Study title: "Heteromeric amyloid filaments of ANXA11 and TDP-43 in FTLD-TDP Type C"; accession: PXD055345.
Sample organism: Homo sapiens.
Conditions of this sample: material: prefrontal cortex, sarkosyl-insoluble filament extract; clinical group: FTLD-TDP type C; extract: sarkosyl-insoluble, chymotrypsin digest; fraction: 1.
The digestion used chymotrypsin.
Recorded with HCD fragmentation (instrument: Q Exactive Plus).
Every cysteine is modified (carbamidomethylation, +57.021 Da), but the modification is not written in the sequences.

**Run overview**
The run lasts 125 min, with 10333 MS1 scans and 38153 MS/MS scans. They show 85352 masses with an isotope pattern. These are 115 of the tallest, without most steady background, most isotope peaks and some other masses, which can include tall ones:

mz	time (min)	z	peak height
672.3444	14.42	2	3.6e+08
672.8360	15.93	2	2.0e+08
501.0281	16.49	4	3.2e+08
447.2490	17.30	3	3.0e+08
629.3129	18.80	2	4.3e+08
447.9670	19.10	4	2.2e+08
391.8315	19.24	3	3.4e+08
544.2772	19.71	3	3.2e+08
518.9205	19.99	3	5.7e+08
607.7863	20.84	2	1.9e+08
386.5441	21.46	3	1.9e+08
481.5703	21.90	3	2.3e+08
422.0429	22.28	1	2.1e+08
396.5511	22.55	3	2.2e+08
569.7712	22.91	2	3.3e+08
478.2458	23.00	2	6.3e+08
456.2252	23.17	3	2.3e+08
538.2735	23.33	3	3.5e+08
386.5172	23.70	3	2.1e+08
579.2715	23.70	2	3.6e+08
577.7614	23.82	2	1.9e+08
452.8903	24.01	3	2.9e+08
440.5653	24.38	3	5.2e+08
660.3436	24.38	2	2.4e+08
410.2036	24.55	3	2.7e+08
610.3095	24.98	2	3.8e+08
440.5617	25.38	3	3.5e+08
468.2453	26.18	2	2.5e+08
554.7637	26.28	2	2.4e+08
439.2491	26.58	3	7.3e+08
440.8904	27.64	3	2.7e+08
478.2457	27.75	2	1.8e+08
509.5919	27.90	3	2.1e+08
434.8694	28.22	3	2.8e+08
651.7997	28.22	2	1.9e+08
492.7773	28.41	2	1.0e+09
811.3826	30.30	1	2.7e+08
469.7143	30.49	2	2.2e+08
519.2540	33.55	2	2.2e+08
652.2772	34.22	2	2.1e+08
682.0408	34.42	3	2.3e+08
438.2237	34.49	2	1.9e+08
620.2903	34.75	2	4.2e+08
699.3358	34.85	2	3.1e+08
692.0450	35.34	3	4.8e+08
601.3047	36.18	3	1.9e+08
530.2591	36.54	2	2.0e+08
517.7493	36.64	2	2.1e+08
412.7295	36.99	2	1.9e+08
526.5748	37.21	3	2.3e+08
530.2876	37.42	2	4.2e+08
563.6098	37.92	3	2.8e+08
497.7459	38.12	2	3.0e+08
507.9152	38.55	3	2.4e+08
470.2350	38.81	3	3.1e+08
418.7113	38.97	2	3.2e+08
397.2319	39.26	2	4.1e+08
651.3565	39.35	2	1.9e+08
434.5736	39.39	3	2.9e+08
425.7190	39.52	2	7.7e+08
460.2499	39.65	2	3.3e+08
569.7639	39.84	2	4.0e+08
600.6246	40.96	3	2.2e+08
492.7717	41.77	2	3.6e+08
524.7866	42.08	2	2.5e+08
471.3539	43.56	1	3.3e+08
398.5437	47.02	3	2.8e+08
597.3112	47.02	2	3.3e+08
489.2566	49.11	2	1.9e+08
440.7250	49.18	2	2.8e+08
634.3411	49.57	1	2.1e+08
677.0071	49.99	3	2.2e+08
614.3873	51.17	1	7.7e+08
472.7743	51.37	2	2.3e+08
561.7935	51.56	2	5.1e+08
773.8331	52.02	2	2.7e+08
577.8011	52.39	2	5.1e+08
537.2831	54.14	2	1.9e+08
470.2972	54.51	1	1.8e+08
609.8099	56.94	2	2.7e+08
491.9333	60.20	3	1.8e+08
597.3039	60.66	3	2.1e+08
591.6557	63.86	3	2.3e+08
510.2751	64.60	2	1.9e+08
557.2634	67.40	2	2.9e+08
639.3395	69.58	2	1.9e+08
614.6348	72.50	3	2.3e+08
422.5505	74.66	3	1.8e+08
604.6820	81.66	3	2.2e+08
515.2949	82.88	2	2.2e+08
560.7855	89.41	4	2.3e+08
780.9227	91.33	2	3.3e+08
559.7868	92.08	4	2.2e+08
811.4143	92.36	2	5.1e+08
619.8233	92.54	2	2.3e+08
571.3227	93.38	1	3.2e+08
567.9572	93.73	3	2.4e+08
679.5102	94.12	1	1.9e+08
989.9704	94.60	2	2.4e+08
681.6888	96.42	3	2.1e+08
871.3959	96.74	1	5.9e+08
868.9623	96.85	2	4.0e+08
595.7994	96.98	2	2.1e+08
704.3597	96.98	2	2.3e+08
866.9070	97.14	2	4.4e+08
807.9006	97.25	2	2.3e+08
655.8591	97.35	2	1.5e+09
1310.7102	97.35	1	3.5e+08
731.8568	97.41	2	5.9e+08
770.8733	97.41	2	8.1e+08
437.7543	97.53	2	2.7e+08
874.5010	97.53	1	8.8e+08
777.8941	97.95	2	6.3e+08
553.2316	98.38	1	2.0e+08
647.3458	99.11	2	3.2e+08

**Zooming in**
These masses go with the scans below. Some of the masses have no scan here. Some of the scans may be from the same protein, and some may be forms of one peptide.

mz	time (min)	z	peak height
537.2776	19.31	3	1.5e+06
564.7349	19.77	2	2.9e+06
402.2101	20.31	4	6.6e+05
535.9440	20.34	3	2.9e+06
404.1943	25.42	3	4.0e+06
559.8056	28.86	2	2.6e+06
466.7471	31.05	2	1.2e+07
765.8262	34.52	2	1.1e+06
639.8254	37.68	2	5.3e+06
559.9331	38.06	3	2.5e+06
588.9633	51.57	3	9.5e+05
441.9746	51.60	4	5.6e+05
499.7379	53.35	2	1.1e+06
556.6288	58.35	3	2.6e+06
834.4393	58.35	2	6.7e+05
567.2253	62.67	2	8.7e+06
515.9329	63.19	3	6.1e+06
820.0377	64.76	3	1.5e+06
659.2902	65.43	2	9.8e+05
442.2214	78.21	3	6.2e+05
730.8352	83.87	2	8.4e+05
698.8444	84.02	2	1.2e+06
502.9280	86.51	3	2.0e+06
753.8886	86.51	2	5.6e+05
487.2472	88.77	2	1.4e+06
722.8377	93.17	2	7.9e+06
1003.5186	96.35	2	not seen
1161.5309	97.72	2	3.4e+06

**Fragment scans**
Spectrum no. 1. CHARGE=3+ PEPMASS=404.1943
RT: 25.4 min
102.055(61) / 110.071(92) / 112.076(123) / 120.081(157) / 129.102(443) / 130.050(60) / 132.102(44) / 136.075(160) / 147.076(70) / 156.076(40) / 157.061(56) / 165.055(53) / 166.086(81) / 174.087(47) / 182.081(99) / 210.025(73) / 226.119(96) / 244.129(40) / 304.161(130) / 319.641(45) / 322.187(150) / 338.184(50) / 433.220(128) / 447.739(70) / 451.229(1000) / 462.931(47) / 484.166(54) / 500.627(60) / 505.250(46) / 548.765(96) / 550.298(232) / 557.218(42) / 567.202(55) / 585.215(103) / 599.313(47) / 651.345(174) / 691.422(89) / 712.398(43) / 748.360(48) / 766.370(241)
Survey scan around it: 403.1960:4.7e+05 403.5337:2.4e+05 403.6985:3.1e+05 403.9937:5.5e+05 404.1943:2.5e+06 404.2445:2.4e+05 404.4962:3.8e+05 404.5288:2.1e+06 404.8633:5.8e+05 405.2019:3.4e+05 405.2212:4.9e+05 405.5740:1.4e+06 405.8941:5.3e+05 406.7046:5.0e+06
Ranked matches:
1. NSDKDTVERF, probability 0.99
Protein: Kinesin-like protein KIF1A (KIF1A, Q12756)
Ion assignments:
102.055(61) = imm(E) / 110.071(92) = n/a / 112.076(123) = n/a / 120.081(157) = imm(F) / 129.102(443) = n/a / 130.050(60) = n/a / 132.102(44) = n/a / 136.075(160) = n/a / 147.076(70) = n/a / 156.076(40) = n/a / 157.061(56) = n/a / 165.055(53) = n/a / 166.086(81) = y1 / 174.087(47) = a2 / 182.081(99) = n/a / 210.025(73) = n/a / 226.119(96) = y3++ / 244.129(40) = internal-DK / 304.161(130) = n/a / 319.641(45) = n/a / 322.187(150) = y2 / 338.184(50) = n/a / 433.220(128) = y3-H2O / 447.739(70) = y7++ / 451.229(1000) = y3 / 462.931(47) = n/a / 484.166(54) = n/a / 500.627(60) = n/a / 505.250(46) = y8++ / 548.765(96) = y9++ / 550.298(232) = y4 / 557.218(42) = n/a / 567.202(55) = n/a / 585.215(103) = n/a / 599.313(47) = n/a / 651.345(174) = y5 / 691.422(89) = n/a / 712.398(43) = n/a / 748.360(48) = y6-H2O / 766.370(241) = y6

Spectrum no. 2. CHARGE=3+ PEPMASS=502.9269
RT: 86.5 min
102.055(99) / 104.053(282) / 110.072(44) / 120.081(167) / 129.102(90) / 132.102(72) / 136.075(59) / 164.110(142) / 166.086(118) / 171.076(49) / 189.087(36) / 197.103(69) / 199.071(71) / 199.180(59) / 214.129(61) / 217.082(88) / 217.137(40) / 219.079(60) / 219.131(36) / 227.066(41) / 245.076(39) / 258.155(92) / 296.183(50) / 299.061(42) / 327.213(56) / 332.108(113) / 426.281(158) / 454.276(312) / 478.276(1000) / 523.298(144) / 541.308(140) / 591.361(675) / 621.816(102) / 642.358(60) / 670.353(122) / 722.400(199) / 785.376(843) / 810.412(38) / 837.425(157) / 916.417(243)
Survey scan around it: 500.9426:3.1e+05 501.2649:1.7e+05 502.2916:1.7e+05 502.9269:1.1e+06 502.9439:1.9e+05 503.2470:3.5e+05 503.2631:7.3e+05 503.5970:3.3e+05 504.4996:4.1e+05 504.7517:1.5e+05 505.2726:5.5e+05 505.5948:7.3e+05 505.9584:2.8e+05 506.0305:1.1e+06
Ranked matches:
1. RTPVSEDMLGRVF, probability 0.99
Protein: V-type proton ATPase subunit B, kidney isoform (ATP6V1B1, P15313) (or a close relative)
Ion assignments:
102.055(99) = imm(E) / 104.053(282) = imm(M) / 110.072(44) = n/a / 120.081(167) = imm(F) / 129.102(90) = n/a / 132.102(72) = n/a / 136.075(59) = n/a / 164.110(142) = n/a / 166.086(118) = y1 / 171.076(49) = n/a / 189.087(36) = internal-SE-CO / 197.103(69) = n/a / 199.071(71) = internal-SE-H2O / 199.180(59) = n/a / 214.129(61) = internal-GR / 217.082(88) = internal-SE / 217.137(40) = n/a / 219.079(60) = n/a / 219.131(36) = b4-NH3++ / 227.066(41) = internal-ED-H2O / 245.076(39) = internal-ED / 258.155(92) = b2 / 296.183(50) = y5++ / 299.061(42) = n/a / 327.213(56) = a3 / 332.108(113) = internal-SED / 426.281(158) = a4 / 454.276(312) = b4 / 478.276(1000) = y4 / 523.298(144) = b5-H2O / 541.308(140) = b5 / 591.361(675) = y5 / 621.816(102) = b11++ / 642.358(60) = a6 / 670.353(122) = b6 / 722.400(199) = y6 / 785.376(843) = b7 / 810.412(38) = n/a / 837.425(157) = y7 / 916.417(243) = b8

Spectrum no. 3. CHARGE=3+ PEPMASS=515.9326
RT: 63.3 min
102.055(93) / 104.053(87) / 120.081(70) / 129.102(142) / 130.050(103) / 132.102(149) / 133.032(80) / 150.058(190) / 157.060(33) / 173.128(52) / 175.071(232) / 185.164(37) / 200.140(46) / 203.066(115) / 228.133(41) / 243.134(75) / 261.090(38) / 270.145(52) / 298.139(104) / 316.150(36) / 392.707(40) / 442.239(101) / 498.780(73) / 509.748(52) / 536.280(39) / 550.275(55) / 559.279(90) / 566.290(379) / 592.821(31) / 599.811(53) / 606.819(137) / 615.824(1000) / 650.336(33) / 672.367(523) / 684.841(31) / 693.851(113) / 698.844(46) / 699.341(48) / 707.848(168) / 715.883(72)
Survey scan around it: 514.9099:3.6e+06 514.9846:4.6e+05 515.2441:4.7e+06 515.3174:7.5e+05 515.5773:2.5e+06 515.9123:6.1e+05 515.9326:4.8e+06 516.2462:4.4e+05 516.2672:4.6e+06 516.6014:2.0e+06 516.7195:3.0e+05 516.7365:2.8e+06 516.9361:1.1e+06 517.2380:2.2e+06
Ranked matches:
1. DSIVGERGRLDSEL, probability 0.90
Protein: Keratin, type II cytoskeletal 5 (KRT5, P13647) (or a close relative), a common contaminant
Ion assignments:
102.055(93) = imm(E) / 104.053(87) = n/a / 120.081(70) = n/a / 129.102(142) = n/a / 130.050(103) = n/a / 132.102(149) = y1 / 133.032(80) = n/a / 150.058(190) = n/a / 157.060(33) = n/a / 173.128(52) = n/a / 175.071(232) = a2 / 185.164(37) = n/a / 200.140(46) = n/a / 203.066(115) = b2 / 228.133(41) = n/a / 243.134(75) = y2-H2O / 261.090(38) = n/a / 270.145(52) = n/a / 298.139(104) = b3-H2O / 316.150(36) = b3 / 392.707(40) = n/a / 442.239(101) = internal-VGER / 498.780(73) = n/a / 509.748(52) = n/a / 536.280(39) = n/a / 550.275(55) = n/a / 559.279(90) = n/a / 566.290(379) = y10++ / 592.821(31) = n/a / 599.811(53) = b11++ / 606.819(137) = y11-H2O++ / 615.824(1000) = y11++ / 650.336(33) = n/a / 672.367(523) = y12++ / 684.841(31) = n/a / 693.851(113) = n/a / 698.844(46) = b13-H2O++ / 699.341(48) = b13-NH3++ / 707.848(168) = b13++ / 715.883(72) = y13++

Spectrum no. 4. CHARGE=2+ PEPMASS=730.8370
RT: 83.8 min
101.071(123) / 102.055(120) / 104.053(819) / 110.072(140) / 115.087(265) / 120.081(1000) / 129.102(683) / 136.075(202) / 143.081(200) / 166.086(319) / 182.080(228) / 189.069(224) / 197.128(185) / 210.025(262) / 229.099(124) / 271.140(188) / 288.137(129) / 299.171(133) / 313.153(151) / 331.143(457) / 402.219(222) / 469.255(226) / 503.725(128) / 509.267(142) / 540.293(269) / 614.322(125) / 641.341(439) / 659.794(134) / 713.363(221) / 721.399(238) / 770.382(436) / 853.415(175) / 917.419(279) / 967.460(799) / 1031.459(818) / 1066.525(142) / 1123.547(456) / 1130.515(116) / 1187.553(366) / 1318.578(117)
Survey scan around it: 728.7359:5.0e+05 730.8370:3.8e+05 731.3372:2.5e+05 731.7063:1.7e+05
Ranked matches:
1. AAMGVNM[+15.9949]ETARFF, probability 0.99
Protein: V-type proton ATPase subunit B, kidney isoform (ATP6V1B1, P15313) (or a close relative)
Ion assignments:
101.071(123) = n/a / 102.055(120) = imm(E) / 104.053(819) = imm(M) / 110.072(140) = n/a / 115.087(265) = a2 / 120.081(1000) = imm(F) / 129.102(683) = n/a / 136.075(202) = n/a / 143.081(200) = b2 / 166.086(319) = y1 / 182.080(228) = n/a / 189.069(224) = internal-MG / 197.128(185) = n/a / 210.025(262) = n/a / 229.099(124) = n/a / 271.140(188) = internal-GVN / 288.137(129) = internal-MGV / 299.171(133) = n/a / 313.153(151) = y2 / 331.143(457) = b4 / 402.219(222) = n/a / 469.255(226) = y3 / 503.725(128) = n/a / 509.267(142) = n/a / 540.293(269) = y4 / 614.322(125) = n/a / 641.341(439) = y5 / 659.794(134) = y11++ / 713.363(221) = n/a / 721.399(238) = n/a / 770.382(436) = y6 / 853.415(175) = y7-CH4SO / 917.419(279) = y7 / 967.460(799) = y8-CH4SO / 1031.459(818) = y8 / 1066.525(142) = y9-CH4SO / 1123.547(456) = y10-CH4SO / 1130.515(116) = n/a / 1187.553(366) = y10 / 1318.578(117) = y11

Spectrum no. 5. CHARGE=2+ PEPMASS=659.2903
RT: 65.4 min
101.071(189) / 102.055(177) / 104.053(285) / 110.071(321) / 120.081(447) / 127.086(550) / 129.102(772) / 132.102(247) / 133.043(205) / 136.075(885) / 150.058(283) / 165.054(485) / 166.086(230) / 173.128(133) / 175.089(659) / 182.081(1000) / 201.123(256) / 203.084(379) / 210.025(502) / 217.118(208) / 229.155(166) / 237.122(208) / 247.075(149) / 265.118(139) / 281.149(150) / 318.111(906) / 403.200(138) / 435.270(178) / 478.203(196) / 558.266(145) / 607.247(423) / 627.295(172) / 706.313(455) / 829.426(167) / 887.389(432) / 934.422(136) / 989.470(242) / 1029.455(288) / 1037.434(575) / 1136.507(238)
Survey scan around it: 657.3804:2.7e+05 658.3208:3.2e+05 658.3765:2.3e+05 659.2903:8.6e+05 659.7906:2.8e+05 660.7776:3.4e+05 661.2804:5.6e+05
Ranked matches:
1. AMDLPGHADEVY, probability 0.90
Protein: Notchless protein homolog 1 (NLE1, Q9NVX2)
Ion assignments:
101.071(189) = n/a / 102.055(177) = imm(E) / 104.053(285) = imm(M) / 110.071(321) = imm(H) / 120.081(447) = n/a / 127.086(550) = n/a / 129.102(772) = n/a / 132.102(247) = n/a / 133.043(205) = n/a / 136.075(885) = imm(Y) / 150.058(283) = n/a / 165.054(485) = n/a / 166.086(230) = n/a / 173.128(133) = n/a / 175.089(659) = a2 / 182.081(1000) = y1 / 201.123(256) = n/a / 203.084(379) = b2 / 210.025(502) = n/a / 217.118(208) = n/a / 229.155(166) = n/a / 237.122(208) = n/a / 247.075(149) = internal-MD / 265.118(139) = n/a / 281.149(150) = y2 / 318.111(906) = b3 / 403.200(138) = n/a / 435.270(178) = n/a / 478.203(196) = internal-PGHAD / 558.266(145) = n/a / 607.247(423) = internal-PGHADE / 627.295(172) = n/a / 706.313(455) = n/a / 829.426(167) = n/a / 887.389(432) = y8 / 934.422(136) = n/a / 989.470(242) = n/a / 1029.455(288) = n/a / 1037.434(575) = b10 / 1136.507(238) = b11

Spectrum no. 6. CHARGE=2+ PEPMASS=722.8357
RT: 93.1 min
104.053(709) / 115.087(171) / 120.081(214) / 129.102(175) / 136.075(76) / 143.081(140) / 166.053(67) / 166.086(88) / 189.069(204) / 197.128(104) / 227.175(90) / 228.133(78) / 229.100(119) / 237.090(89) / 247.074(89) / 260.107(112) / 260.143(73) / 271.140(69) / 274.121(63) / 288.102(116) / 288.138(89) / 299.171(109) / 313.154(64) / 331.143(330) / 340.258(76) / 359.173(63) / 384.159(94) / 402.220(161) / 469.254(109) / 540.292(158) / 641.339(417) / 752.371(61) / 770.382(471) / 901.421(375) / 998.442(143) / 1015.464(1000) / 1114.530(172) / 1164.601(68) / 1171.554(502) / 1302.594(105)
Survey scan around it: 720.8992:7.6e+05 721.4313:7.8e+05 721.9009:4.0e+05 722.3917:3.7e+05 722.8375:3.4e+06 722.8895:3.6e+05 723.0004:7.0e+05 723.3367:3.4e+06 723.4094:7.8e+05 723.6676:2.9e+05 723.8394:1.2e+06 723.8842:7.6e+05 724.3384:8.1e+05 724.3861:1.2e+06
Relative to scan 4, the neutral mass is about 16.00 Da lighter. Shared peaks include that scan's b2, b4, y1, y2, y3, y4, y5 and y6. Moved by the same mass: that scan's y7 to 901.421, y8 to 1015.464, y10 to 1171.554, y11 to 1302.594.
Ranked matches:
1. AAMGVNMETARFF, probability 0.99
Protein: V-type proton ATPase subunit B, kidney isoform (ATP6V1B1, P15313) (or a close relative)
Ion assignments:
104.053(709) = imm(M) / 115.087(171) = a2 / 120.081(214) = imm(F) / 129.102(175) = n/a / 136.075(76) = n/a / 143.081(140) = b2 / 166.053(67) = n/a / 166.086(88) = y1 / 189.069(204) = internal-MG / 197.128(104) = n/a / 227.175(90) = n/a / 228.133(78) = n/a / 229.100(119) = n/a / 237.090(89) = n/a / 247.074(89) = n/a / 260.107(112) = internal-AMG / 260.143(73) = n/a / 271.140(69) = internal-GVN / 274.121(63) = b3 / 288.102(116) = n/a / 288.138(89) = internal-MGV / 299.171(109) = n/a / 313.154(64) = y2 / 331.143(330) = b4 / 340.258(76) = n/a / 359.173(63) = internal-AMGV / 384.159(94) = n/a / 402.220(161) = n/a / 469.254(109) = y3 / 540.292(158) = y4 / 641.339(417) = y5 / 752.371(61) = y6-H2O / 770.382(471) = y6 / 901.421(375) = y7 / 998.442(143) = y8-NH3 / 1015.464(1000) = y8 / 1114.530(172) = y9 / 1164.601(68) = n/a / 1171.554(502) = y10 / 1302.594(105) = y11

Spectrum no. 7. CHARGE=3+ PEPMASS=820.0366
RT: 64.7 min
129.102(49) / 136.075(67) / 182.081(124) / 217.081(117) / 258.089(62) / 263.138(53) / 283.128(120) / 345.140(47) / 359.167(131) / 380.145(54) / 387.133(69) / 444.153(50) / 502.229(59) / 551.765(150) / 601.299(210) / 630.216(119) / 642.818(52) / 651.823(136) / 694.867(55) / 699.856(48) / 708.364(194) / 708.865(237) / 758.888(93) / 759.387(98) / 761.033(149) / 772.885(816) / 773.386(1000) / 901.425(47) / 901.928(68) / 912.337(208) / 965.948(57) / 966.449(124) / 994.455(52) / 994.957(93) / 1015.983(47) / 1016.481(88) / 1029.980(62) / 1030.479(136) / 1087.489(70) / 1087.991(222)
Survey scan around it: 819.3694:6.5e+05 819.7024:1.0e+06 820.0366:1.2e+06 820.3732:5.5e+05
Ranked matches:
1. RSDSRGGSEAVVTLEPCEGADTY picked at isotope +2, probability 0.99
Protein: Kinesin-like protein KIF1A (KIF1A, Q12756)
Ion assignments:
129.102(49) = n/a / 136.075(67) = imm(Y) / 182.081(124) = y1 / 217.081(117) = internal-SE / 258.089(62) = internal-PC / 263.138(53) = n/a / 283.128(120) = y2 / 345.140(47) = internal-GSEA / 359.167(131) = b3 / 380.145(54) = y3-H2O / 387.133(69) = internal-EPC / 444.153(50) = internal-PCEG / 502.229(59) = b10++ / 551.765(150) = b11++ / 601.299(210) = b12++ / 630.216(119) = internal-PCEGAD / 642.818(52) = b13-H2O++ / 651.823(136) = b13++ / 694.867(55) = n/a / 699.856(48) = b14-NH3++ / 708.364(194) = b14++ / 708.865(237) = b14++ iso1 / 758.888(93) = n/a / 759.387(98) = n/a / 761.033(149) = n/a / 772.885(816) = b15++ / 773.386(1000) = b15++ iso1 / 901.425(47) = b17++ / 901.928(68) = b17++ iso1 / 912.337(208) = y8 / 965.948(57) = b18++ / 966.449(124) = b18++ iso1 / 994.455(52) = b19++ / 994.957(93) = b19++ iso1 / 1015.983(47) = n/a / 1016.481(88) = n/a / 1029.980(62) = b20++ / 1030.479(136) = b20++ iso1 / 1087.489(70) = b21++ / 1087.991(222) = b21++ iso1

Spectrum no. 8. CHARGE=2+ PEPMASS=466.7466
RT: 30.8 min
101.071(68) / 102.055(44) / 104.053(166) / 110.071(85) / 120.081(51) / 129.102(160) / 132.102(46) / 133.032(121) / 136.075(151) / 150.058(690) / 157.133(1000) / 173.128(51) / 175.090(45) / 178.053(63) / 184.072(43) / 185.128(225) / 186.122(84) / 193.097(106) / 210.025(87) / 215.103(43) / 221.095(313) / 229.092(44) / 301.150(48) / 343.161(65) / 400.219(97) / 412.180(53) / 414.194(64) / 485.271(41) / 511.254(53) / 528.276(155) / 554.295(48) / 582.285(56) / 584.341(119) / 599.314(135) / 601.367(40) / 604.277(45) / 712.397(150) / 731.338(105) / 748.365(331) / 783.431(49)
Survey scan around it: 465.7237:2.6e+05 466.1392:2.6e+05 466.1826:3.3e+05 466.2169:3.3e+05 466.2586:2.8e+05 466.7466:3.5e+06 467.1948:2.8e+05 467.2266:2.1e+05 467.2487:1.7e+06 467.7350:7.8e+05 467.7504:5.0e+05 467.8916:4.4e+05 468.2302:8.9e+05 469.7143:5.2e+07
Ranked matches:
1. AIGKDVQAM, probability 0.99
Protein: V-type proton ATPase subunit B, kidney isoform (ATP6V1B1, P15313) (or a close relative)
Ion assignments:
101.071(68) = imm(Q) / 102.055(44) = n/a / 104.053(166) = imm(M) / 110.071(85) = n/a / 120.081(51) = n/a / 129.102(160) = n/a / 132.102(46) = n/a / 133.032(121) = n/a / 136.075(151) = n/a / 150.058(690) = y1 / 157.133(1000) = a2 / 173.128(51) = n/a / 175.090(45) = n/a / 178.053(63) = n/a / 184.072(43) = n/a / 185.128(225) = b2 / 186.122(84) = internal-GK / 193.097(106) = n/a / 210.025(87) = n/a / 215.103(43) = internal-DV / 221.095(313) = y2 / 229.092(44) = n/a / 301.150(48) = internal-GKD / 343.161(65) = internal-DVQ / 400.219(97) = internal-GKDV / 412.180(53) = n/a / 414.194(64) = internal-DVQA / 485.271(41) = b5 / 511.254(53) = n/a / 528.276(155) = n/a / 554.295(48) = n/a / 582.285(56) = n/a / 584.341(119) = b6 / 599.314(135) = n/a / 601.367(40) = n/a / 604.277(45) = n/a / 712.397(150) = b7 / 731.338(105) = y7-NH3 / 748.365(331) = y7 / 783.431(49) = b8

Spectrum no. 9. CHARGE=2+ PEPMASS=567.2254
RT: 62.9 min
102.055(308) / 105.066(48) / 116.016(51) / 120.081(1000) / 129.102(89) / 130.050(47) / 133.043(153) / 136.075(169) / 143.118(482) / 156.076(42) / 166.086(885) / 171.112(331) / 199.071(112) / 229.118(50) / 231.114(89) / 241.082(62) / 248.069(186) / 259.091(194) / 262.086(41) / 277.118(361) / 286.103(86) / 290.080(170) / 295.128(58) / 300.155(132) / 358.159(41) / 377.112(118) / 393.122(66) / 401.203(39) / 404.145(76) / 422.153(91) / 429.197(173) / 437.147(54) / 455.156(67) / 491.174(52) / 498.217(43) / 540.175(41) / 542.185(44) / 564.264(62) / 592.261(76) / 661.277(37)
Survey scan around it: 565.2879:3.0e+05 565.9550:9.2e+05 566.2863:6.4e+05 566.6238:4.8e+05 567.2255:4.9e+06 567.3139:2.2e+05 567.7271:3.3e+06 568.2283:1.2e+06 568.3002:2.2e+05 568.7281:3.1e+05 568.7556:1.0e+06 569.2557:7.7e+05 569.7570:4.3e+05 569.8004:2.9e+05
Ranked matches:
1. AVEEYSCEF, probability 0.99
Protein: Isoform B of Solute carrier family 25 member 3 (SLC25A3, Q00325-2)
Ion assignments:
102.055(308) = imm(E) / 105.066(48) = n/a / 116.016(51) = n/a / 120.081(1000) = imm(F) / 129.102(89) = n/a / 130.050(47) = n/a / 133.043(153) = imm(C(cam)) / 136.075(169) = imm(Y) / 143.118(482) = a2 / 156.076(42) = n/a / 166.086(885) = y1 / 171.112(331) = b2 / 199.071(112) = n/a / 229.118(50) = internal-VE / 231.114(89) = n/a / 241.082(62) = internal-EE-H2O / 248.069(186) = internal-SC / 259.091(194) = internal-EE / 262.086(41) = internal-CE-CO / 277.118(361) = y2-H2O / 286.103(86) = n/a / 290.080(170) = internal-CE / 295.128(58) = y2 / 300.155(132) = b3 / 358.159(41) = internal-VEE / 377.112(118) = internal-SCE / 393.122(66) = n/a / 401.203(39) = a4 / 404.145(76) = internal-EEY-H2O / 422.153(91) = internal-EEY / 429.197(173) = b4 / 437.147(54) = y3-H2O / 455.156(67) = y3 / 491.174(52) = n/a / 498.217(43) = n/a / 540.175(41) = internal-EYSC / 542.185(44) = y4 / 564.264(62) = a5 / 592.261(76) = b5 / 661.277(37) = b6-H2O

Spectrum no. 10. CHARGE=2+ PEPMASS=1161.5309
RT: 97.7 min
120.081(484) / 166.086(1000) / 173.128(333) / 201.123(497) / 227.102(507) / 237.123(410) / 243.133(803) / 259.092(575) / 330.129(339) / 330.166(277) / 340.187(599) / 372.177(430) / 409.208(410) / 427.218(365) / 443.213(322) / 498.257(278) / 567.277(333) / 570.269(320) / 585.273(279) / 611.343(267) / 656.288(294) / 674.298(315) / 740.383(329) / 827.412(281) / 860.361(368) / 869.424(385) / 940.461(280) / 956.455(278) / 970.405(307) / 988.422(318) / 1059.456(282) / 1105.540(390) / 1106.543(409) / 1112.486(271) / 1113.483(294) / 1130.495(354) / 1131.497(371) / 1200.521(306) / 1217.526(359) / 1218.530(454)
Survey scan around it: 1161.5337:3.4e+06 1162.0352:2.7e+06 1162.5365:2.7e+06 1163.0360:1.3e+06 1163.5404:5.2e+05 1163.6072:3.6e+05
Ranked matches:
1. SLESEGAGEGAAASPELSALEEAF, probability 0.90
Protein: Tubulin polymerization-promoting protein (TPPP, O94811)
Ion assignments:
120.081(484) = imm(F) / 166.086(1000) = y1 / 173.128(333) = a2 / 201.123(497) = b2 / 227.102(507) = internal-PE / 237.123(410) = y2 / 243.133(803) = internal-LE / 259.092(575) = internal-EE / 330.129(339) = internal-EEA / 330.166(277) = b3 / 340.187(599) = internal-PEL / 372.177(430) = internal-LEE / 409.208(410) = n/a / 427.218(365) = internal-SPEL / 443.213(322) = internal-ALEE / 498.257(278) = internal-PELSA / 567.277(333) = n/a / 570.269(320) = n/a / 585.273(279) = n/a / 611.343(267) = internal-PELSAL / 656.288(294) = b7-H2O / 674.298(315) = b7 / 740.383(329) = n/a / 827.412(281) = n/a / 860.361(368) = b9 / 869.424(385) = n/a / 940.461(280) = n/a / 956.455(278) = n/a / 970.405(307) = b11-H2O / 988.422(318) = b11 / 1059.456(282) = b12 / 1105.540(390) = y10 / 1106.543(409) = y10 iso1 / 1112.486(271) = b13-H2O / 1113.483(294) = b13-H2O iso1 / 1130.495(354) = b13 / 1131.497(371) = b13 iso1 / 1200.521(306) = n/a / 1217.526(359) = b14 / 1218.530(454) = b14 iso1

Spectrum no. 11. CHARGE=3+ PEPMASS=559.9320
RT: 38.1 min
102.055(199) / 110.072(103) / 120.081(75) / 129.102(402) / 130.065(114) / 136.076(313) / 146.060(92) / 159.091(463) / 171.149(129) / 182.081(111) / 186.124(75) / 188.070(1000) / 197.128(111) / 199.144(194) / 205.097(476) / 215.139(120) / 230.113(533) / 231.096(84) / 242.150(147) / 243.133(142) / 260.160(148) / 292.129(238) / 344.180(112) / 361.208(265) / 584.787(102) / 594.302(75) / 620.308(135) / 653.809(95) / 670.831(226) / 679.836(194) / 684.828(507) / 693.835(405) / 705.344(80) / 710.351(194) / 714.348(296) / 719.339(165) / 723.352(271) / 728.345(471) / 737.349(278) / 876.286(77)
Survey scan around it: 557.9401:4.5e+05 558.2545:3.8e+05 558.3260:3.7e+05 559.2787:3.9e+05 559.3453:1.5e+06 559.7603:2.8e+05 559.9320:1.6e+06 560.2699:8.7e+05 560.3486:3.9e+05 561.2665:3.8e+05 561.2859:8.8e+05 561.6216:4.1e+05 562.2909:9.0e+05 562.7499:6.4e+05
Ranked matches:
1. EEIANRSRTEAESW, probability 0.90
Protein: Keratin, type II cytoskeletal 5 (KRT5, P13647) (or a close relative), a common contaminant
Ion assignments:
102.055(199) = a1 / 110.072(103) = n/a / 120.081(75) = n/a / 129.102(402) = n/a / 130.065(114) = n/a / 136.076(313) = n/a / 146.060(92) = n/a / 159.091(463) = imm(W) / 171.149(129) = n/a / 182.081(111) = n/a / 186.124(75) = n/a / 188.070(1000) = n/a / 197.128(111) = n/a / 199.144(194) = n/a / 205.097(476) = y1 / 215.139(120) = internal-EI-CO / 230.113(533) = n/a / 231.096(84) = a2 / 242.150(147) = n/a / 243.133(142) = internal-EI / 260.160(148) = n/a / 292.129(238) = y2 / 344.180(112) = a3 / 361.208(265) = n/a / 584.787(102) = b10-H2O++ / 594.302(75) = n/a / 620.308(135) = b11-H2O++ / 653.809(95) = y11++ / 670.831(226) = n/a / 679.836(194) = n/a / 684.828(507) = b12-H2O++ / 693.835(405) = b12++ / 705.344(80) = n/a / 710.351(194) = y12++ / 714.348(296) = n/a / 719.339(165) = n/a / 723.352(271) = n/a / 728.345(471) = b13-H2O++ / 737.349(278) = b13++ / 876.286(77) = n/a

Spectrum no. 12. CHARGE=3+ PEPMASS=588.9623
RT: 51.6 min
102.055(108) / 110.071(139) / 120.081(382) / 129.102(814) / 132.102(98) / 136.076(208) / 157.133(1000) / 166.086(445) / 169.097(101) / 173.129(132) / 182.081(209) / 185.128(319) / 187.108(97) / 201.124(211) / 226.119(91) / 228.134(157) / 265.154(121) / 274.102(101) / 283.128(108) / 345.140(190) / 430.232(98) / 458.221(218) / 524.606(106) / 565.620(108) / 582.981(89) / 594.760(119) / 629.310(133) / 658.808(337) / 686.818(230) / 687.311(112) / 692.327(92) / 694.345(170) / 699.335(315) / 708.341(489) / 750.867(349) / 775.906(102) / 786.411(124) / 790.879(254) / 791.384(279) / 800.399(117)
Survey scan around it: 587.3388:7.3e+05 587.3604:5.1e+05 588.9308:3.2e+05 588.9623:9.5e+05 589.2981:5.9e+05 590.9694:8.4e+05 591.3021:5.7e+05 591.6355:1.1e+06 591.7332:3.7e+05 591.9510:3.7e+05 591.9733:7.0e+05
Ranked matches:
1. ALGTDRKLDDGDDKVF, probability 0.90
Protein: Liprin-alpha-4 (PPFIA4, O75335)
Ion assignments:
102.055(108) = n/a / 110.071(139) = n/a / 120.081(382) = imm(F) / 129.102(814) = n/a / 132.102(98) = n/a / 136.076(208) = n/a / 157.133(1000) = a2 / 166.086(445) = y1 / 169.097(101) = n/a / 173.129(132) = n/a / 182.081(209) = n/a / 185.128(319) = b2 / 187.108(97) = n/a / 201.124(211) = n/a / 226.119(91) = n/a / 228.134(157) = n/a / 265.154(121) = y2 / 274.102(101) = internal-GTD / 283.128(108) = n/a / 345.140(190) = n/a / 430.232(98) = a5 / 458.221(218) = b5 / 524.606(106) = n/a / 565.620(108) = n/a / 582.981(89) = n/a / 594.760(119) = n/a / 629.310(133) = b12++ / 658.808(337) = n/a / 686.818(230) = b13++ / 687.311(112) = n/a / 692.327(92) = n/a / 694.345(170) = n/a / 699.335(315) = n/a / 708.341(489) = n/a / 750.867(349) = b14++ / 775.906(102) = n/a / 786.411(124) = n/a / 790.879(254) = y14++ / 791.384(279) = y14++ iso1 / 800.399(117) = b15++

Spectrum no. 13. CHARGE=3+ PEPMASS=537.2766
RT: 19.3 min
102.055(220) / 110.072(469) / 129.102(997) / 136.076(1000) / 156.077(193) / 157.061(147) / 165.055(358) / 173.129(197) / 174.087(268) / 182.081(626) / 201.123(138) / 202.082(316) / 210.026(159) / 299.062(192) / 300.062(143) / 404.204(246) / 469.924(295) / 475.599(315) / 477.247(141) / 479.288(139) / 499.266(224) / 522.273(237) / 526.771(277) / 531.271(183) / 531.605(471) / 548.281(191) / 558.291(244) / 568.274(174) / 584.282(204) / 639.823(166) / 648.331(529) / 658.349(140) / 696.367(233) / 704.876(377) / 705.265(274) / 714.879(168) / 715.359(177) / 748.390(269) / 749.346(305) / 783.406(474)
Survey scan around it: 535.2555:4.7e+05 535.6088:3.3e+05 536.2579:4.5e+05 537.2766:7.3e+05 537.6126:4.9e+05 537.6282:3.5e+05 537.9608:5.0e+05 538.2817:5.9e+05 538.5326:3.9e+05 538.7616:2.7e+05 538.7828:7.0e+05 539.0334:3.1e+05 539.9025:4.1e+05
Ranked matches:
1. NSIKDVEQKKSGNY, probability 0.99
Protein: ATP-binding cassette sub-family E member 1 (ABCE1, P61221)
Ion assignments:
102.055(220) = imm(E) / 110.072(469) = n/a / 129.102(997) = n/a / 136.076(1000) = imm(Y) / 156.077(193) = n/a / 157.061(147) = n/a / 165.055(358) = n/a / 173.129(197) = internal-SI-CO / 174.087(268) = a2 / 182.081(626) = y1 / 201.123(138) = internal-SI / 202.082(316) = b2 / 210.026(159) = n/a / 299.062(192) = n/a / 300.062(143) = n/a / 404.204(246) = y7-NH3++ / 469.924(295) = n/a / 475.599(315) = n/a / 477.247(141) = n/a / 479.288(139) = n/a / 499.266(224) = y13+++ / 522.273(237) = n/a / 526.771(277) = y9++ / 531.271(183) = precursor-H2O+++ / 531.605(471) = precursor-NH3+++ / 548.281(191) = n/a / 558.291(244) = b5 / 568.274(174) = y5 / 584.282(204) = y10++ / 639.823(166) = y11-NH3++ / 648.331(529) = y11++ / 658.349(140) = n/a / 696.367(233) = y6 / 704.876(377) = y12++ / 705.265(274) = n/a / 714.879(168) = b13++ / 715.359(177) = n/a / 748.390(269) = y13++ / 749.346(305) = n/a / 783.406(474) = n/a

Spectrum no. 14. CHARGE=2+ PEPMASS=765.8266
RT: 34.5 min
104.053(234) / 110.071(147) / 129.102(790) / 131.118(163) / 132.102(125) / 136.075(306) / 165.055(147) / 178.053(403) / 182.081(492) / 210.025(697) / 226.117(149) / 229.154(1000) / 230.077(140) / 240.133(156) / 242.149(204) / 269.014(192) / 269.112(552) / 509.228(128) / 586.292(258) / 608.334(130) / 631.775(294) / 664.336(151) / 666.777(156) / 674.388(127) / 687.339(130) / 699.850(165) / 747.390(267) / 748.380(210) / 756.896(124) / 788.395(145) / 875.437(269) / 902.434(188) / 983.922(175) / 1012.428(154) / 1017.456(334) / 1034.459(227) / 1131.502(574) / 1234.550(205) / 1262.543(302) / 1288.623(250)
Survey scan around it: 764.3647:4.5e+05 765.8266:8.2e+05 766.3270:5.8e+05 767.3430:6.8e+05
Ranked matches:
1. SRINDTTNDNMSY, probability 0.99
Protein: Kinesin-like protein KIF1A (KIF1A, Q12756)
Ion assignments:
104.053(234) = imm(M) / 110.071(147) = n/a / 129.102(790) = n/a / 131.118(163) = n/a / 132.102(125) = n/a / 136.075(306) = imm(Y) / 165.055(147) = n/a / 178.053(403) = n/a / 182.081(492) = y1 / 210.025(697) = n/a / 226.117(149) = n/a / 229.154(1000) = n/a / 230.077(140) = n/a / 240.133(156) = n/a / 242.149(204) = n/a / 269.014(192) = n/a / 269.112(552) = y2 / 509.228(128) = b9++ / 586.292(258) = b5 / 608.334(130) = n/a / 631.775(294) = b11++ / 664.336(151) = n/a / 666.777(156) = b12-NH3++ / 674.388(127) = n/a / 687.339(130) = b6 / 699.850(165) = n/a / 747.390(267) = n/a / 748.380(210) = n/a / 756.896(124) = n/a / 788.395(145) = b7 / 875.437(269) = n/a / 902.434(188) = b8 / 983.922(175) = n/a / 1012.428(154) = n/a / 1017.456(334) = b9 / 1034.459(227) = n/a / 1131.502(574) = b10 / 1234.550(205) = a11 / 1262.543(302) = b11 / 1288.623(250) = n/a

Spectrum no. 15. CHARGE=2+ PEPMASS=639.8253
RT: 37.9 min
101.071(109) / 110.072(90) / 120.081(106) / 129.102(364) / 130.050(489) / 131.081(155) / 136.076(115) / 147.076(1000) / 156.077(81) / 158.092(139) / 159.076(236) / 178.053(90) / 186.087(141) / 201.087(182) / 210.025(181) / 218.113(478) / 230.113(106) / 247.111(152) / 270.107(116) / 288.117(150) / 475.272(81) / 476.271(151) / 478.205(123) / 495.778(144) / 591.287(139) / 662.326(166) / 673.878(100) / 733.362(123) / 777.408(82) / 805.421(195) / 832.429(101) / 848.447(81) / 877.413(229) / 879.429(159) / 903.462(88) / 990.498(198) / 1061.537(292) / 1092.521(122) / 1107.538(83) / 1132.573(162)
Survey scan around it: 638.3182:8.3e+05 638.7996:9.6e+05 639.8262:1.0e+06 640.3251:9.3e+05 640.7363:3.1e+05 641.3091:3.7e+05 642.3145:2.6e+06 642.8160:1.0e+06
Ranked matches:
1. SAAGLPHNEIAAQ, probability 0.99
Protein: V-type proton ATPase subunit B, kidney isoform (ATP6V1B1, P15313) (or a close relative)
Ion assignments:
101.071(109) = imm(Q) / 110.072(90) = imm(H) / 120.081(106) = n/a / 129.102(364) = n/a / 130.050(489) = y1-NH3 / 131.081(155) = a2 / 136.076(115) = n/a / 147.076(1000) = y1 / 156.077(81) = n/a / 158.092(139) = n/a / 159.076(236) = b2 / 178.053(90) = n/a / 186.087(141) = n/a / 201.087(182) = y2-NH3 / 210.025(181) = n/a / 218.113(478) = y2 / 230.113(106) = b3 / 247.111(152) = n/a / 270.107(116) = n/a / 288.117(150) = n/a / 475.272(81) = n/a / 476.271(151) = n/a / 478.205(123) = internal-PHNE / 495.778(144) = n/a / 591.287(139) = internal-PHNEI / 662.326(166) = internal-PHNEIA / 673.878(100) = n/a / 733.362(123) = n/a / 777.408(82) = n/a / 805.421(195) = n/a / 832.429(101) = n/a / 848.447(81) = n/a / 877.413(229) = b9 / 879.429(159) = y8 / 903.462(88) = n/a / 990.498(198) = b10 / 1061.537(292) = b11 / 1092.521(122) = n/a / 1107.538(83) = n/a / 1132.573(162) = b12

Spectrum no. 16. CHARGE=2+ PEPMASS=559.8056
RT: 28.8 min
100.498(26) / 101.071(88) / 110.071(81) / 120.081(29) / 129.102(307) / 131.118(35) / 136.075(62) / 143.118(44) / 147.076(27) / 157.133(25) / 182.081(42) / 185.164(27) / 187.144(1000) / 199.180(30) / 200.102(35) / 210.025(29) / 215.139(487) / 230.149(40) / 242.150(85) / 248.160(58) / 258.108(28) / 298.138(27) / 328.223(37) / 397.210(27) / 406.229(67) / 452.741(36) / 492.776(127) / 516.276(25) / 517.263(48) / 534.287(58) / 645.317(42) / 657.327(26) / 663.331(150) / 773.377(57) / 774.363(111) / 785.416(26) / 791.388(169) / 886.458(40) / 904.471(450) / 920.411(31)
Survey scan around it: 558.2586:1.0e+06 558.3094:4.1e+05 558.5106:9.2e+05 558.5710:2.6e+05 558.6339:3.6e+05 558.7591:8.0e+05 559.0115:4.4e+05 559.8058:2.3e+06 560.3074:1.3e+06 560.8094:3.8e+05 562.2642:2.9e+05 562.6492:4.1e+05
Ranked matches:
1. TLLQEQGTKT, probability 0.99
Protein: Keratin, type II cytoskeletal 5 (KRT5, P13647) (or a close relative), a common contaminant
Ion assignments:
100.498(26) = n/a / 101.071(88) = imm(Q) / 110.071(81) = n/a / 120.081(29) = n/a / 129.102(307) = n/a / 131.118(35) = n/a / 136.075(62) = n/a / 143.118(44) = n/a / 147.076(27) = n/a / 157.133(25) = n/a / 182.081(42) = n/a / 185.164(27) = n/a / 187.144(1000) = a2 / 199.180(30) = n/a / 200.102(35) = n/a / 210.025(29) = n/a / 215.139(487) = b2 / 230.149(40) = y2-H2O / 242.150(85) = internal-LQ / 248.160(58) = y2 / 258.108(28) = internal-QE / 298.138(27) = n/a / 328.223(37) = b3 / 397.210(27) = n/a / 406.229(67) = y4 / 452.741(36) = y8++ / 492.776(127) = n/a / 516.276(25) = y5-H2O / 517.263(48) = y5-NH3 / 534.287(58) = y5 / 645.317(42) = y6-H2O / 657.327(26) = n/a / 663.331(150) = y6 / 773.377(57) = y7-H2O / 774.363(111) = y7-NH3 / 785.416(26) = n/a / 791.388(169) = y7 / 886.458(40) = y8-H2O / 904.471(450) = y8 / 920.411(31) = n/a

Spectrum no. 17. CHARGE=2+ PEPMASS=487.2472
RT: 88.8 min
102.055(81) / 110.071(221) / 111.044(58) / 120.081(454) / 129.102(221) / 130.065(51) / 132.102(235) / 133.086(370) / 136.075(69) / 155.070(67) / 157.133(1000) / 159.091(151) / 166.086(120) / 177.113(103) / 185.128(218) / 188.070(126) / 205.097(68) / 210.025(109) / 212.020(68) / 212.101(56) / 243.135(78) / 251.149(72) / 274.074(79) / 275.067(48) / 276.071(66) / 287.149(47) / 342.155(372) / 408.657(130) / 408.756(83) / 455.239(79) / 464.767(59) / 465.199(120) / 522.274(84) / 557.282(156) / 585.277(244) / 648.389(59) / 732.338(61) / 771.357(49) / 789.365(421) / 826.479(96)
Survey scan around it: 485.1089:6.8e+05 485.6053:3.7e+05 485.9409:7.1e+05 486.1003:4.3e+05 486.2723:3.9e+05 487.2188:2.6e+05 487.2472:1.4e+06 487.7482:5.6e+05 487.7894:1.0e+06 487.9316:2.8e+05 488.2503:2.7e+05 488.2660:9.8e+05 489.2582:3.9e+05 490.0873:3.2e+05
Ranked matches:
1. ALGGGYLHW, probability 0.99
Protein: Large ribosomal subunit protein uL16m (MRPL16, Q9NX20)
Ion assignments:
102.055(81) = n/a / 110.071(221) = imm(H) / 111.044(58) = n/a / 120.081(454) = n/a / 129.102(221) = n/a / 130.065(51) = n/a / 132.102(235) = n/a / 133.086(370) = n/a / 136.075(69) = imm(Y) / 155.070(67) = n/a / 157.133(1000) = a2 / 159.091(151) = imm(W) / 166.086(120) = n/a / 177.113(103) = n/a / 185.128(218) = b2 / 188.070(126) = n/a / 205.097(68) = y1 / 210.025(109) = n/a / 212.020(68) = n/a / 212.101(56) = n/a / 243.135(78) = n/a / 251.149(72) = internal-LH / 274.074(79) = n/a / 275.067(48) = n/a / 276.071(66) = n/a / 287.149(47) = n/a / 342.155(372) = y2 / 408.657(130) = n/a / 408.756(83) = n/a / 455.239(79) = y3 / 464.767(59) = n/a / 465.199(120) = n/a / 522.274(84) = n/a / 557.282(156) = n/a / 585.277(244) = n/a / 648.389(59) = n/a / 732.338(61) = y6 / 771.357(49) = n/a / 789.365(421) = y7 / 826.479(96) = n/a

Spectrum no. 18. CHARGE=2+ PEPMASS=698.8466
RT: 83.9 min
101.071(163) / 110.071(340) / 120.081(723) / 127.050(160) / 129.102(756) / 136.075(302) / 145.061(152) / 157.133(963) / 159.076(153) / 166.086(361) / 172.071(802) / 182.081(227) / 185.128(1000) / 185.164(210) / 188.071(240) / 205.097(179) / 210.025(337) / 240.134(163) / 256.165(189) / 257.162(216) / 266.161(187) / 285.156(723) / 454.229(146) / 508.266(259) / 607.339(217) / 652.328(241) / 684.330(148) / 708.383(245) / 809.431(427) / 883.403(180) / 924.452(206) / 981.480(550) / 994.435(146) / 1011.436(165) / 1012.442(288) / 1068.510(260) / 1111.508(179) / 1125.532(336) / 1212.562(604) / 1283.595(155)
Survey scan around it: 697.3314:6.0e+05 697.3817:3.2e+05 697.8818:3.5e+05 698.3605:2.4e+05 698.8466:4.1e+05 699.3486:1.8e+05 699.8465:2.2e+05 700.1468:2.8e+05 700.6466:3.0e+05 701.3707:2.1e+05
Ranked matches:
1. LASGSGDTTVRFW, probability 0.99
Protein: Notchless protein homolog 1 (NLE1, Q9NVX2)
Ion assignments:
101.071(163) = n/a / 110.071(340) = n/a / 120.081(723) = imm(F) / 127.050(160) = internal-SG-H2O / 129.102(756) = n/a / 136.075(302) = n/a / 145.061(152) = internal-SG / 157.133(963) = a2 / 159.076(153) = internal-AS / 166.086(361) = n/a / 172.071(802) = n/a / 182.081(227) = n/a / 185.128(1000) = b2 / 185.164(210) = n/a / 188.071(240) = n/a / 205.097(179) = y1 / 210.025(337) = n/a / 240.134(163) = n/a / 256.165(189) = n/a / 257.162(216) = n/a / 266.161(187) = n/a / 285.156(723) = n/a / 454.229(146) = n/a / 508.266(259) = y3 / 607.339(217) = y4 / 652.328(241) = n/a / 684.330(148) = n/a / 708.383(245) = y5 / 809.431(427) = y6 / 883.403(180) = n/a / 924.452(206) = y7 / 981.480(550) = y8 / 994.435(146) = n/a / 1011.436(165) = n/a / 1012.442(288) = n/a / 1068.510(260) = y9 / 1111.508(179) = n/a / 1125.532(336) = y10 / 1212.562(604) = y11 / 1283.595(155) = y12

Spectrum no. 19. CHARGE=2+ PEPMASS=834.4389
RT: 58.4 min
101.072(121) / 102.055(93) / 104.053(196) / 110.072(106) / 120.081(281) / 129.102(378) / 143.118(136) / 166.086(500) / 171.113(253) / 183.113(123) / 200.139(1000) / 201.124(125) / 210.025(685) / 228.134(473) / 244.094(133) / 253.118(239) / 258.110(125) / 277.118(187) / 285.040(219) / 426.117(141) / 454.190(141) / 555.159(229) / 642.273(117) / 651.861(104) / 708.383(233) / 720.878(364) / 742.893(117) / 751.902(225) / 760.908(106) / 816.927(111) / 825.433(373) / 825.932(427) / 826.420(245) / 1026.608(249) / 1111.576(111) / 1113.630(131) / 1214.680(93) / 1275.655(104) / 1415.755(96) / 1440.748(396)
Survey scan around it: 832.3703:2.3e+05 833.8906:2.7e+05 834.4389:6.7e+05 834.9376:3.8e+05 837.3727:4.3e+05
Ranked matches:
1. NLGGSKRISISTSGGSF, probability 0.90
Protein: Keratin, type II cytoskeletal 5 (KRT5, P13647) (or a close relative), a common contaminant
Ion assignments:
101.072(121) = n/a / 102.055(93) = n/a / 104.053(196) = n/a / 110.072(106) = n/a / 120.081(281) = imm(F) / 129.102(378) = n/a / 143.118(136) = internal-LG-CO / 166.086(500) = y1 / 171.113(253) = internal-LG / 183.113(123) = internal-IS-H2O / 200.139(1000) = a2 / 201.124(125) = internal-IS / 210.025(685) = n/a / 228.134(473) = b2 / 244.094(133) = n/a / 253.118(239) = y2 / 258.110(125) = n/a / 277.118(187) = n/a / 285.040(219) = n/a / 426.117(141) = n/a / 454.190(141) = y5 / 555.159(229) = n/a / 642.273(117) = y7 / 651.861(104) = n/a / 708.383(233) = b15++ / 720.878(364) = y15++ / 742.893(117) = b16-H2O++ / 751.902(225) = b16++ / 760.908(106) = n/a / 816.927(111) = n/a / 825.433(373) = precursor-H2O++ / 825.932(427) = precursor-NH3++ / 826.420(245) = n/a / 1026.608(249) = b10 / 1111.576(111) = y11 / 1113.630(131) = b11 / 1214.680(93) = b12 / 1275.655(104) = n/a / 1415.755(96) = b15 / 1440.748(396) = y15

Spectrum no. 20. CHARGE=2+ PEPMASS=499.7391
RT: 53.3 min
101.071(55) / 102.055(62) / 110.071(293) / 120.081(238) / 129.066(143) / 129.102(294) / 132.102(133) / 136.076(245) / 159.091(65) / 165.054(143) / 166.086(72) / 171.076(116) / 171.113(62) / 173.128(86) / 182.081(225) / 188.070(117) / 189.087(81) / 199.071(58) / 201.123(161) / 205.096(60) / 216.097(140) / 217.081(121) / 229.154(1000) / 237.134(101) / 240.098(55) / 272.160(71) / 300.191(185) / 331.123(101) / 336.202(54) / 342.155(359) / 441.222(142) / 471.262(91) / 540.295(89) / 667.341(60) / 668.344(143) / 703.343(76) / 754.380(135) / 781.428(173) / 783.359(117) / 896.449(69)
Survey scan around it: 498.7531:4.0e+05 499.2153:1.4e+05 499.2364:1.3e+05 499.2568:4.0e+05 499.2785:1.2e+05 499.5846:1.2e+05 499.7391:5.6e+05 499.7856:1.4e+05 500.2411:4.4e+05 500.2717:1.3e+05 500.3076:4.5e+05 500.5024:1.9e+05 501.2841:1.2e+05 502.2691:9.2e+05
Ranked matches:
1. TNDQVVHW, probability 0.99
Protein: Liprin-alpha-4 (PPFIA4, O75335)
Ion assignments:
101.071(55) = imm(Q) / 102.055(62) = n/a / 110.071(293) = imm(H) / 120.081(238) = n/a / 129.066(143) = n/a / 129.102(294) = n/a / 132.102(133) = n/a / 136.076(245) = n/a / 159.091(65) = imm(W) / 165.054(143) = n/a / 166.086(72) = n/a / 171.076(116) = n/a / 171.113(62) = n/a / 173.128(86) = n/a / 182.081(225) = n/a / 188.070(117) = n/a / 189.087(81) = n/a / 199.071(58) = b2-NH3 / 201.123(161) = n/a / 205.096(60) = y1 / 216.097(140) = b2 / 217.081(121) = n/a / 229.154(1000) = n/a / 237.134(101) = n/a / 240.098(55) = n/a / 272.160(71) = n/a / 300.191(185) = n/a / 331.123(101) = b3 / 336.202(54) = internal-VVH / 342.155(359) = y2 / 441.222(142) = y3 / 471.262(91) = n/a / 540.295(89) = y4 / 667.341(60) = n/a / 668.344(143) = y5 / 703.343(76) = n/a / 754.380(135) = n/a / 781.428(173) = n/a / 783.359(117) = n/a / 896.449(69) = n/a

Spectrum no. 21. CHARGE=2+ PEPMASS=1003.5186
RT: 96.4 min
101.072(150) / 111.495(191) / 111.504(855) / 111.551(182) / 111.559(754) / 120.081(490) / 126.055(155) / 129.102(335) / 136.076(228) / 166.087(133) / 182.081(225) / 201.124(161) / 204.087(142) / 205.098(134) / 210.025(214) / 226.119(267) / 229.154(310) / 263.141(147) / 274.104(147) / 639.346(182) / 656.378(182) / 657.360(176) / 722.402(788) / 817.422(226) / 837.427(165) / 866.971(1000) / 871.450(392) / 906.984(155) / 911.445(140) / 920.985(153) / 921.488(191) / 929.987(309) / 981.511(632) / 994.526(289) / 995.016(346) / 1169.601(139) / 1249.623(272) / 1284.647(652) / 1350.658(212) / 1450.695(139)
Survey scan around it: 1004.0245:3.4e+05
Compared with scan 2, this peptide measures about 499.26 Da heavier. Recurring here: scan 2's y1, y6 and y7. Moved by the same mass, divided by the ion's charge: that scan's b6 to 1169.601 (b11 here), b7 to 1284.647 (b12 here), b11++ to 871.450 (b16++ here).
Ranked matches:
1. TGDILRTPVSEDMLGRVF, probability 0.90
Protein: V-type proton ATPase subunit B, kidney isoform (ATP6V1B1, P15313) (or a close relative)
Ion assignments:
101.072(150) = n/a / 111.495(191) = n/a / 111.504(855) = n/a / 111.551(182) = n/a / 111.559(754) = n/a / 120.081(490) = imm(F) / 126.055(155) = n/a / 129.102(335) = n/a / 136.076(228) = n/a / 166.087(133) = y1 / 182.081(225) = n/a / 201.124(161) = n/a / 204.087(142) = n/a / 205.098(134) = n/a / 210.025(214) = n/a / 226.119(267) = n/a / 229.154(310) = n/a / 263.141(147) = n/a / 274.104(147) = b3 / 639.346(182) = b6-NH3 / 656.378(182) = b6 / 657.360(176) = n/a / 722.402(788) = y6 / 817.422(226) = n/a / 837.427(165) = y7 / 866.971(1000) = y15++ / 871.450(392) = b16++ / 906.984(155) = n/a / 911.445(140) = n/a / 920.985(153) = b17++ / 921.488(191) = b17++ iso1 / 929.987(309) = n/a / 981.511(632) = n/a / 994.526(289) = precursor-H2O++ / 995.016(346) = precursor-NH3++ / 1169.601(139) = b11 / 1249.623(272) = y11 / 1284.647(652) = b12 / 1350.658(212) = y12 / 1450.695(139) = n/a

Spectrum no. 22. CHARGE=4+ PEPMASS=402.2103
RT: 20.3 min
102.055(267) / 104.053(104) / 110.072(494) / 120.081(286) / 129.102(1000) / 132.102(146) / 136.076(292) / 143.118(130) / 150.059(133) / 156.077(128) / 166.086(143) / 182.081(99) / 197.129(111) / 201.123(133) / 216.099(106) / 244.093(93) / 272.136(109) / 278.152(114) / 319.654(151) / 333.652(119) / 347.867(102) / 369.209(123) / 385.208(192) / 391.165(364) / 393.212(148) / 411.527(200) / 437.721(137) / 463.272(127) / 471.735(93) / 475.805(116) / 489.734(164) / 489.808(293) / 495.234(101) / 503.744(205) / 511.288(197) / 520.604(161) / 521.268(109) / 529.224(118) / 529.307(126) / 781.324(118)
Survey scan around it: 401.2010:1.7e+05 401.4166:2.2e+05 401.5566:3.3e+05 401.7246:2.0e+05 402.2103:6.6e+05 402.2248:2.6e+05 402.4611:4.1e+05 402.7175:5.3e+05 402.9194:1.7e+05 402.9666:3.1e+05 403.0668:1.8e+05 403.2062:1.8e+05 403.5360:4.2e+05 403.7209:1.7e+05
Ranked matches:
1. KVAETANEEEVKKM, probability 0.90
Protein: ATP-binding cassette sub-family E member 1 (ABCE1, P61221)
Ion assignments:
102.055(267) = imm(E) / 104.053(104) = imm(M) / 110.072(494) = n/a / 120.081(286) = n/a / 129.102(1000) = n/a / 132.102(146) = n/a / 136.076(292) = n/a / 143.118(130) = n/a / 150.059(133) = y1 / 156.077(128) = n/a / 166.086(143) = n/a / 182.081(99) = n/a / 197.129(111) = n/a / 201.123(133) = n/a / 216.099(106) = n/a / 244.093(93) = n/a / 272.136(109) = n/a / 278.152(114) = y2 / 319.654(151) = n/a / 333.652(119) = n/a / 347.867(102) = n/a / 369.209(123) = n/a / 385.208(192) = n/a / 391.165(364) = n/a / 393.212(148) = n/a / 411.527(200) = n/a / 437.721(137) = y7-H2O++ / 463.272(127) = n/a / 471.735(93) = n/a / 475.805(116) = n/a / 489.734(164) = n/a / 489.808(293) = n/a / 495.234(101) = y8-NH3++ / 503.744(205) = y8++ / 511.288(197) = b5-H2O / 520.604(161) = n/a / 521.268(109) = n/a / 529.224(118) = n/a / 529.307(126) = b5 / 781.324(118) = n/a

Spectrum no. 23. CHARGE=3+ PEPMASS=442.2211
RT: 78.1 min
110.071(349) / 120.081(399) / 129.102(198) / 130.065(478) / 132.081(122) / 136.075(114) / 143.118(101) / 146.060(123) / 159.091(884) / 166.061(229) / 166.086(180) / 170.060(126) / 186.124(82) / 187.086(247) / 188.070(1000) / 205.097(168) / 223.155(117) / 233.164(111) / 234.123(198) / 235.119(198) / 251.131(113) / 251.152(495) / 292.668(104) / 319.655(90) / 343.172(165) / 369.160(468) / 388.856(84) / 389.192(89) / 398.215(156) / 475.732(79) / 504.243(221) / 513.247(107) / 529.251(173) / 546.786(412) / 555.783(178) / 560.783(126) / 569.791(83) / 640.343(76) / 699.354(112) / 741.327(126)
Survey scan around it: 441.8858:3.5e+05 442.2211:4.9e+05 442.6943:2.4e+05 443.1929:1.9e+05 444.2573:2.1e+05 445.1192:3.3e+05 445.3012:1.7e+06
Ranked matches:
1. LHFLEPHTSGW picked at isotope +1, probability 0.90
Protein: Kinesin-like protein KIF1A (KIF1A, Q12756)
Ion assignments:
110.071(349) = imm(H) / 120.081(399) = imm(F) / 129.102(198) = n/a / 130.065(478) = n/a / 132.081(122) = n/a / 136.075(114) = n/a / 143.118(101) = n/a / 146.060(123) = n/a / 159.091(884) = imm(W) / 166.061(229) = n/a / 166.086(180) = n/a / 170.060(126) = n/a / 186.124(82) = n/a / 187.086(247) = y1-H2O / 188.070(1000) = n/a / 205.097(168) = y1 / 223.155(117) = a2 / 233.164(111) = n/a / 234.123(198) = n/a / 235.119(198) = n/a / 251.131(113) = n/a / 251.152(495) = b2 / 292.668(104) = n/a / 319.655(90) = n/a / 343.172(165) = n/a / 369.160(468) = n/a / 388.856(84) = n/a / 389.192(89) = n/a / 398.215(156) = b3 / 475.732(79) = n/a / 504.243(221) = n/a / 513.247(107) = n/a / 529.251(173) = n/a / 546.786(412) = n/a / 555.783(178) = n/a / 560.783(126) = n/a / 569.791(83) = n/a / 640.343(76) = b5 / 699.354(112) = n/a / 741.327(126) = n/a

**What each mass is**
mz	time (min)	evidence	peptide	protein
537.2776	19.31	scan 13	NSIKDVEQKKSGNY	ABCE1
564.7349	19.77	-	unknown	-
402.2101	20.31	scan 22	KVAETANEEEVKKM	ABCE1
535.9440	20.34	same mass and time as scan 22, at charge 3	KVAETANEEEVKKM	ABCE1
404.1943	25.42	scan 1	NSDKDTVERF	KIF1A
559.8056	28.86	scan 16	TLLQEQGTKT	KRT5 (or a close relative), a contaminant
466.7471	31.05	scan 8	AIGKDVQAM	ATP6V1B1 (or a close relative)
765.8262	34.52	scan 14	SRINDTTNDNMSY	KIF1A
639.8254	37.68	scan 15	SAAGLPHNEIAAQ	ATP6V1B1 (or a close relative)
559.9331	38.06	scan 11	EEIANRSRTEAESW	KRT5 (or a close relative), a contaminant
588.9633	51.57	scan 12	ALGTDRKLDDGDDKVF	PPFIA4
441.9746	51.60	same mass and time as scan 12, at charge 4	ALGTDRKLDDGDDKVF	PPFIA4
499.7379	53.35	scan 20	TNDQVVHW	PPFIA4
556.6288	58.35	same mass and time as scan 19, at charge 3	NLGGSKRISISTSGGSF	KRT5 (or a close relative), a contaminant
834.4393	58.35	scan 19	NLGGSKRISISTSGGSF	KRT5 (or a close relative), a contaminant
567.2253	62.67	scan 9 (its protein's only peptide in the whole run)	AVEEYSCEF	SLC25A3 (rests on one peptide)
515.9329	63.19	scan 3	DSIVGERGRLDSEL	KRT5 (or a close relative), a contaminant
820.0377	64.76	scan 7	RSDSRGGSEAVVTLEPCEGADTY picked at isotope +2	KIF1A
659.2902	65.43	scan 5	AMDLPGHADEVY	NLE1
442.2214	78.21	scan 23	LHFLEPHTSGW picked at isotope +1	KIF1A
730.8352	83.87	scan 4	AAMGVNM[+15.9949]ETARFF	ATP6V1B1 (or a close relative)
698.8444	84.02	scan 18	LASGSGDTTVRFW	NLE1
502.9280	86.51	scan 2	RTPVSEDMLGRVF	ATP6V1B1 (or a close relative)
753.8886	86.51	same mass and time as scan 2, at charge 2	RTPVSEDMLGRVF	ATP6V1B1 (or a close relative)
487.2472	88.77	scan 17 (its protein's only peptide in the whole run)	ALGGGYLHW	MRPL16 (rests on one peptide)
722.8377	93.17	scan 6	AAMGVNMETARFF	ATP6V1B1 (or a close relative)
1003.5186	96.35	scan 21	TGDILRTPVSEDMLGRVF	ATP6V1B1 (or a close relative)
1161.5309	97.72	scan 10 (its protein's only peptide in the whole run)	SLESEGAGEGAAASPELSALEEAF	TPPP (rests on one peptide)

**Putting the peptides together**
- Scans 1, 7, 14 and 23: 4 peptides of Kinesin-like protein KIF1A (KIF1A, Q12756). These scans cover residues 128-140, 544-566, 1582-1592 and 1608-1617 of its 1690 residues.
- Scans 2, 4, 6, 8, 15 and 21: 5 peptides of V-type proton ATPase subunit B, kidney isoform (ATP6V1B1, P15313). These scans cover residues 109-126, 187-199, 226-238 and 421-429 of its 513 residues. Each could also come from a close relative.
- Scans 3, 11, 16 and 19: 4 peptides of Keratin, type II cytoskeletal 5 (KRT5, P13647), a common contaminant. These scans cover residues 67-83, 201-210, 231-244 and 347-360 of its 590 residues. 2 of the peptides could also come from a close relative.
- Scans 5 and 18: 2 peptides of Notchless protein homolog 1 (NLE1, Q9NVX2). These scans cover residues 129-141 and 449-460 of its 485 residues.
- Scans 12 and 20: 2 peptides of Liprin-alpha-4 (PPFIA4, O75335). These scans cover residues 1033-1040 and 1100-1115 of its 1185 residues.
- Scans 13 and 22: 2 peptides of ATP-binding cassette sub-family E member 1 (ABCE1, P61221). These scans cover residues 332-345 and 581-594 of its 599 residues.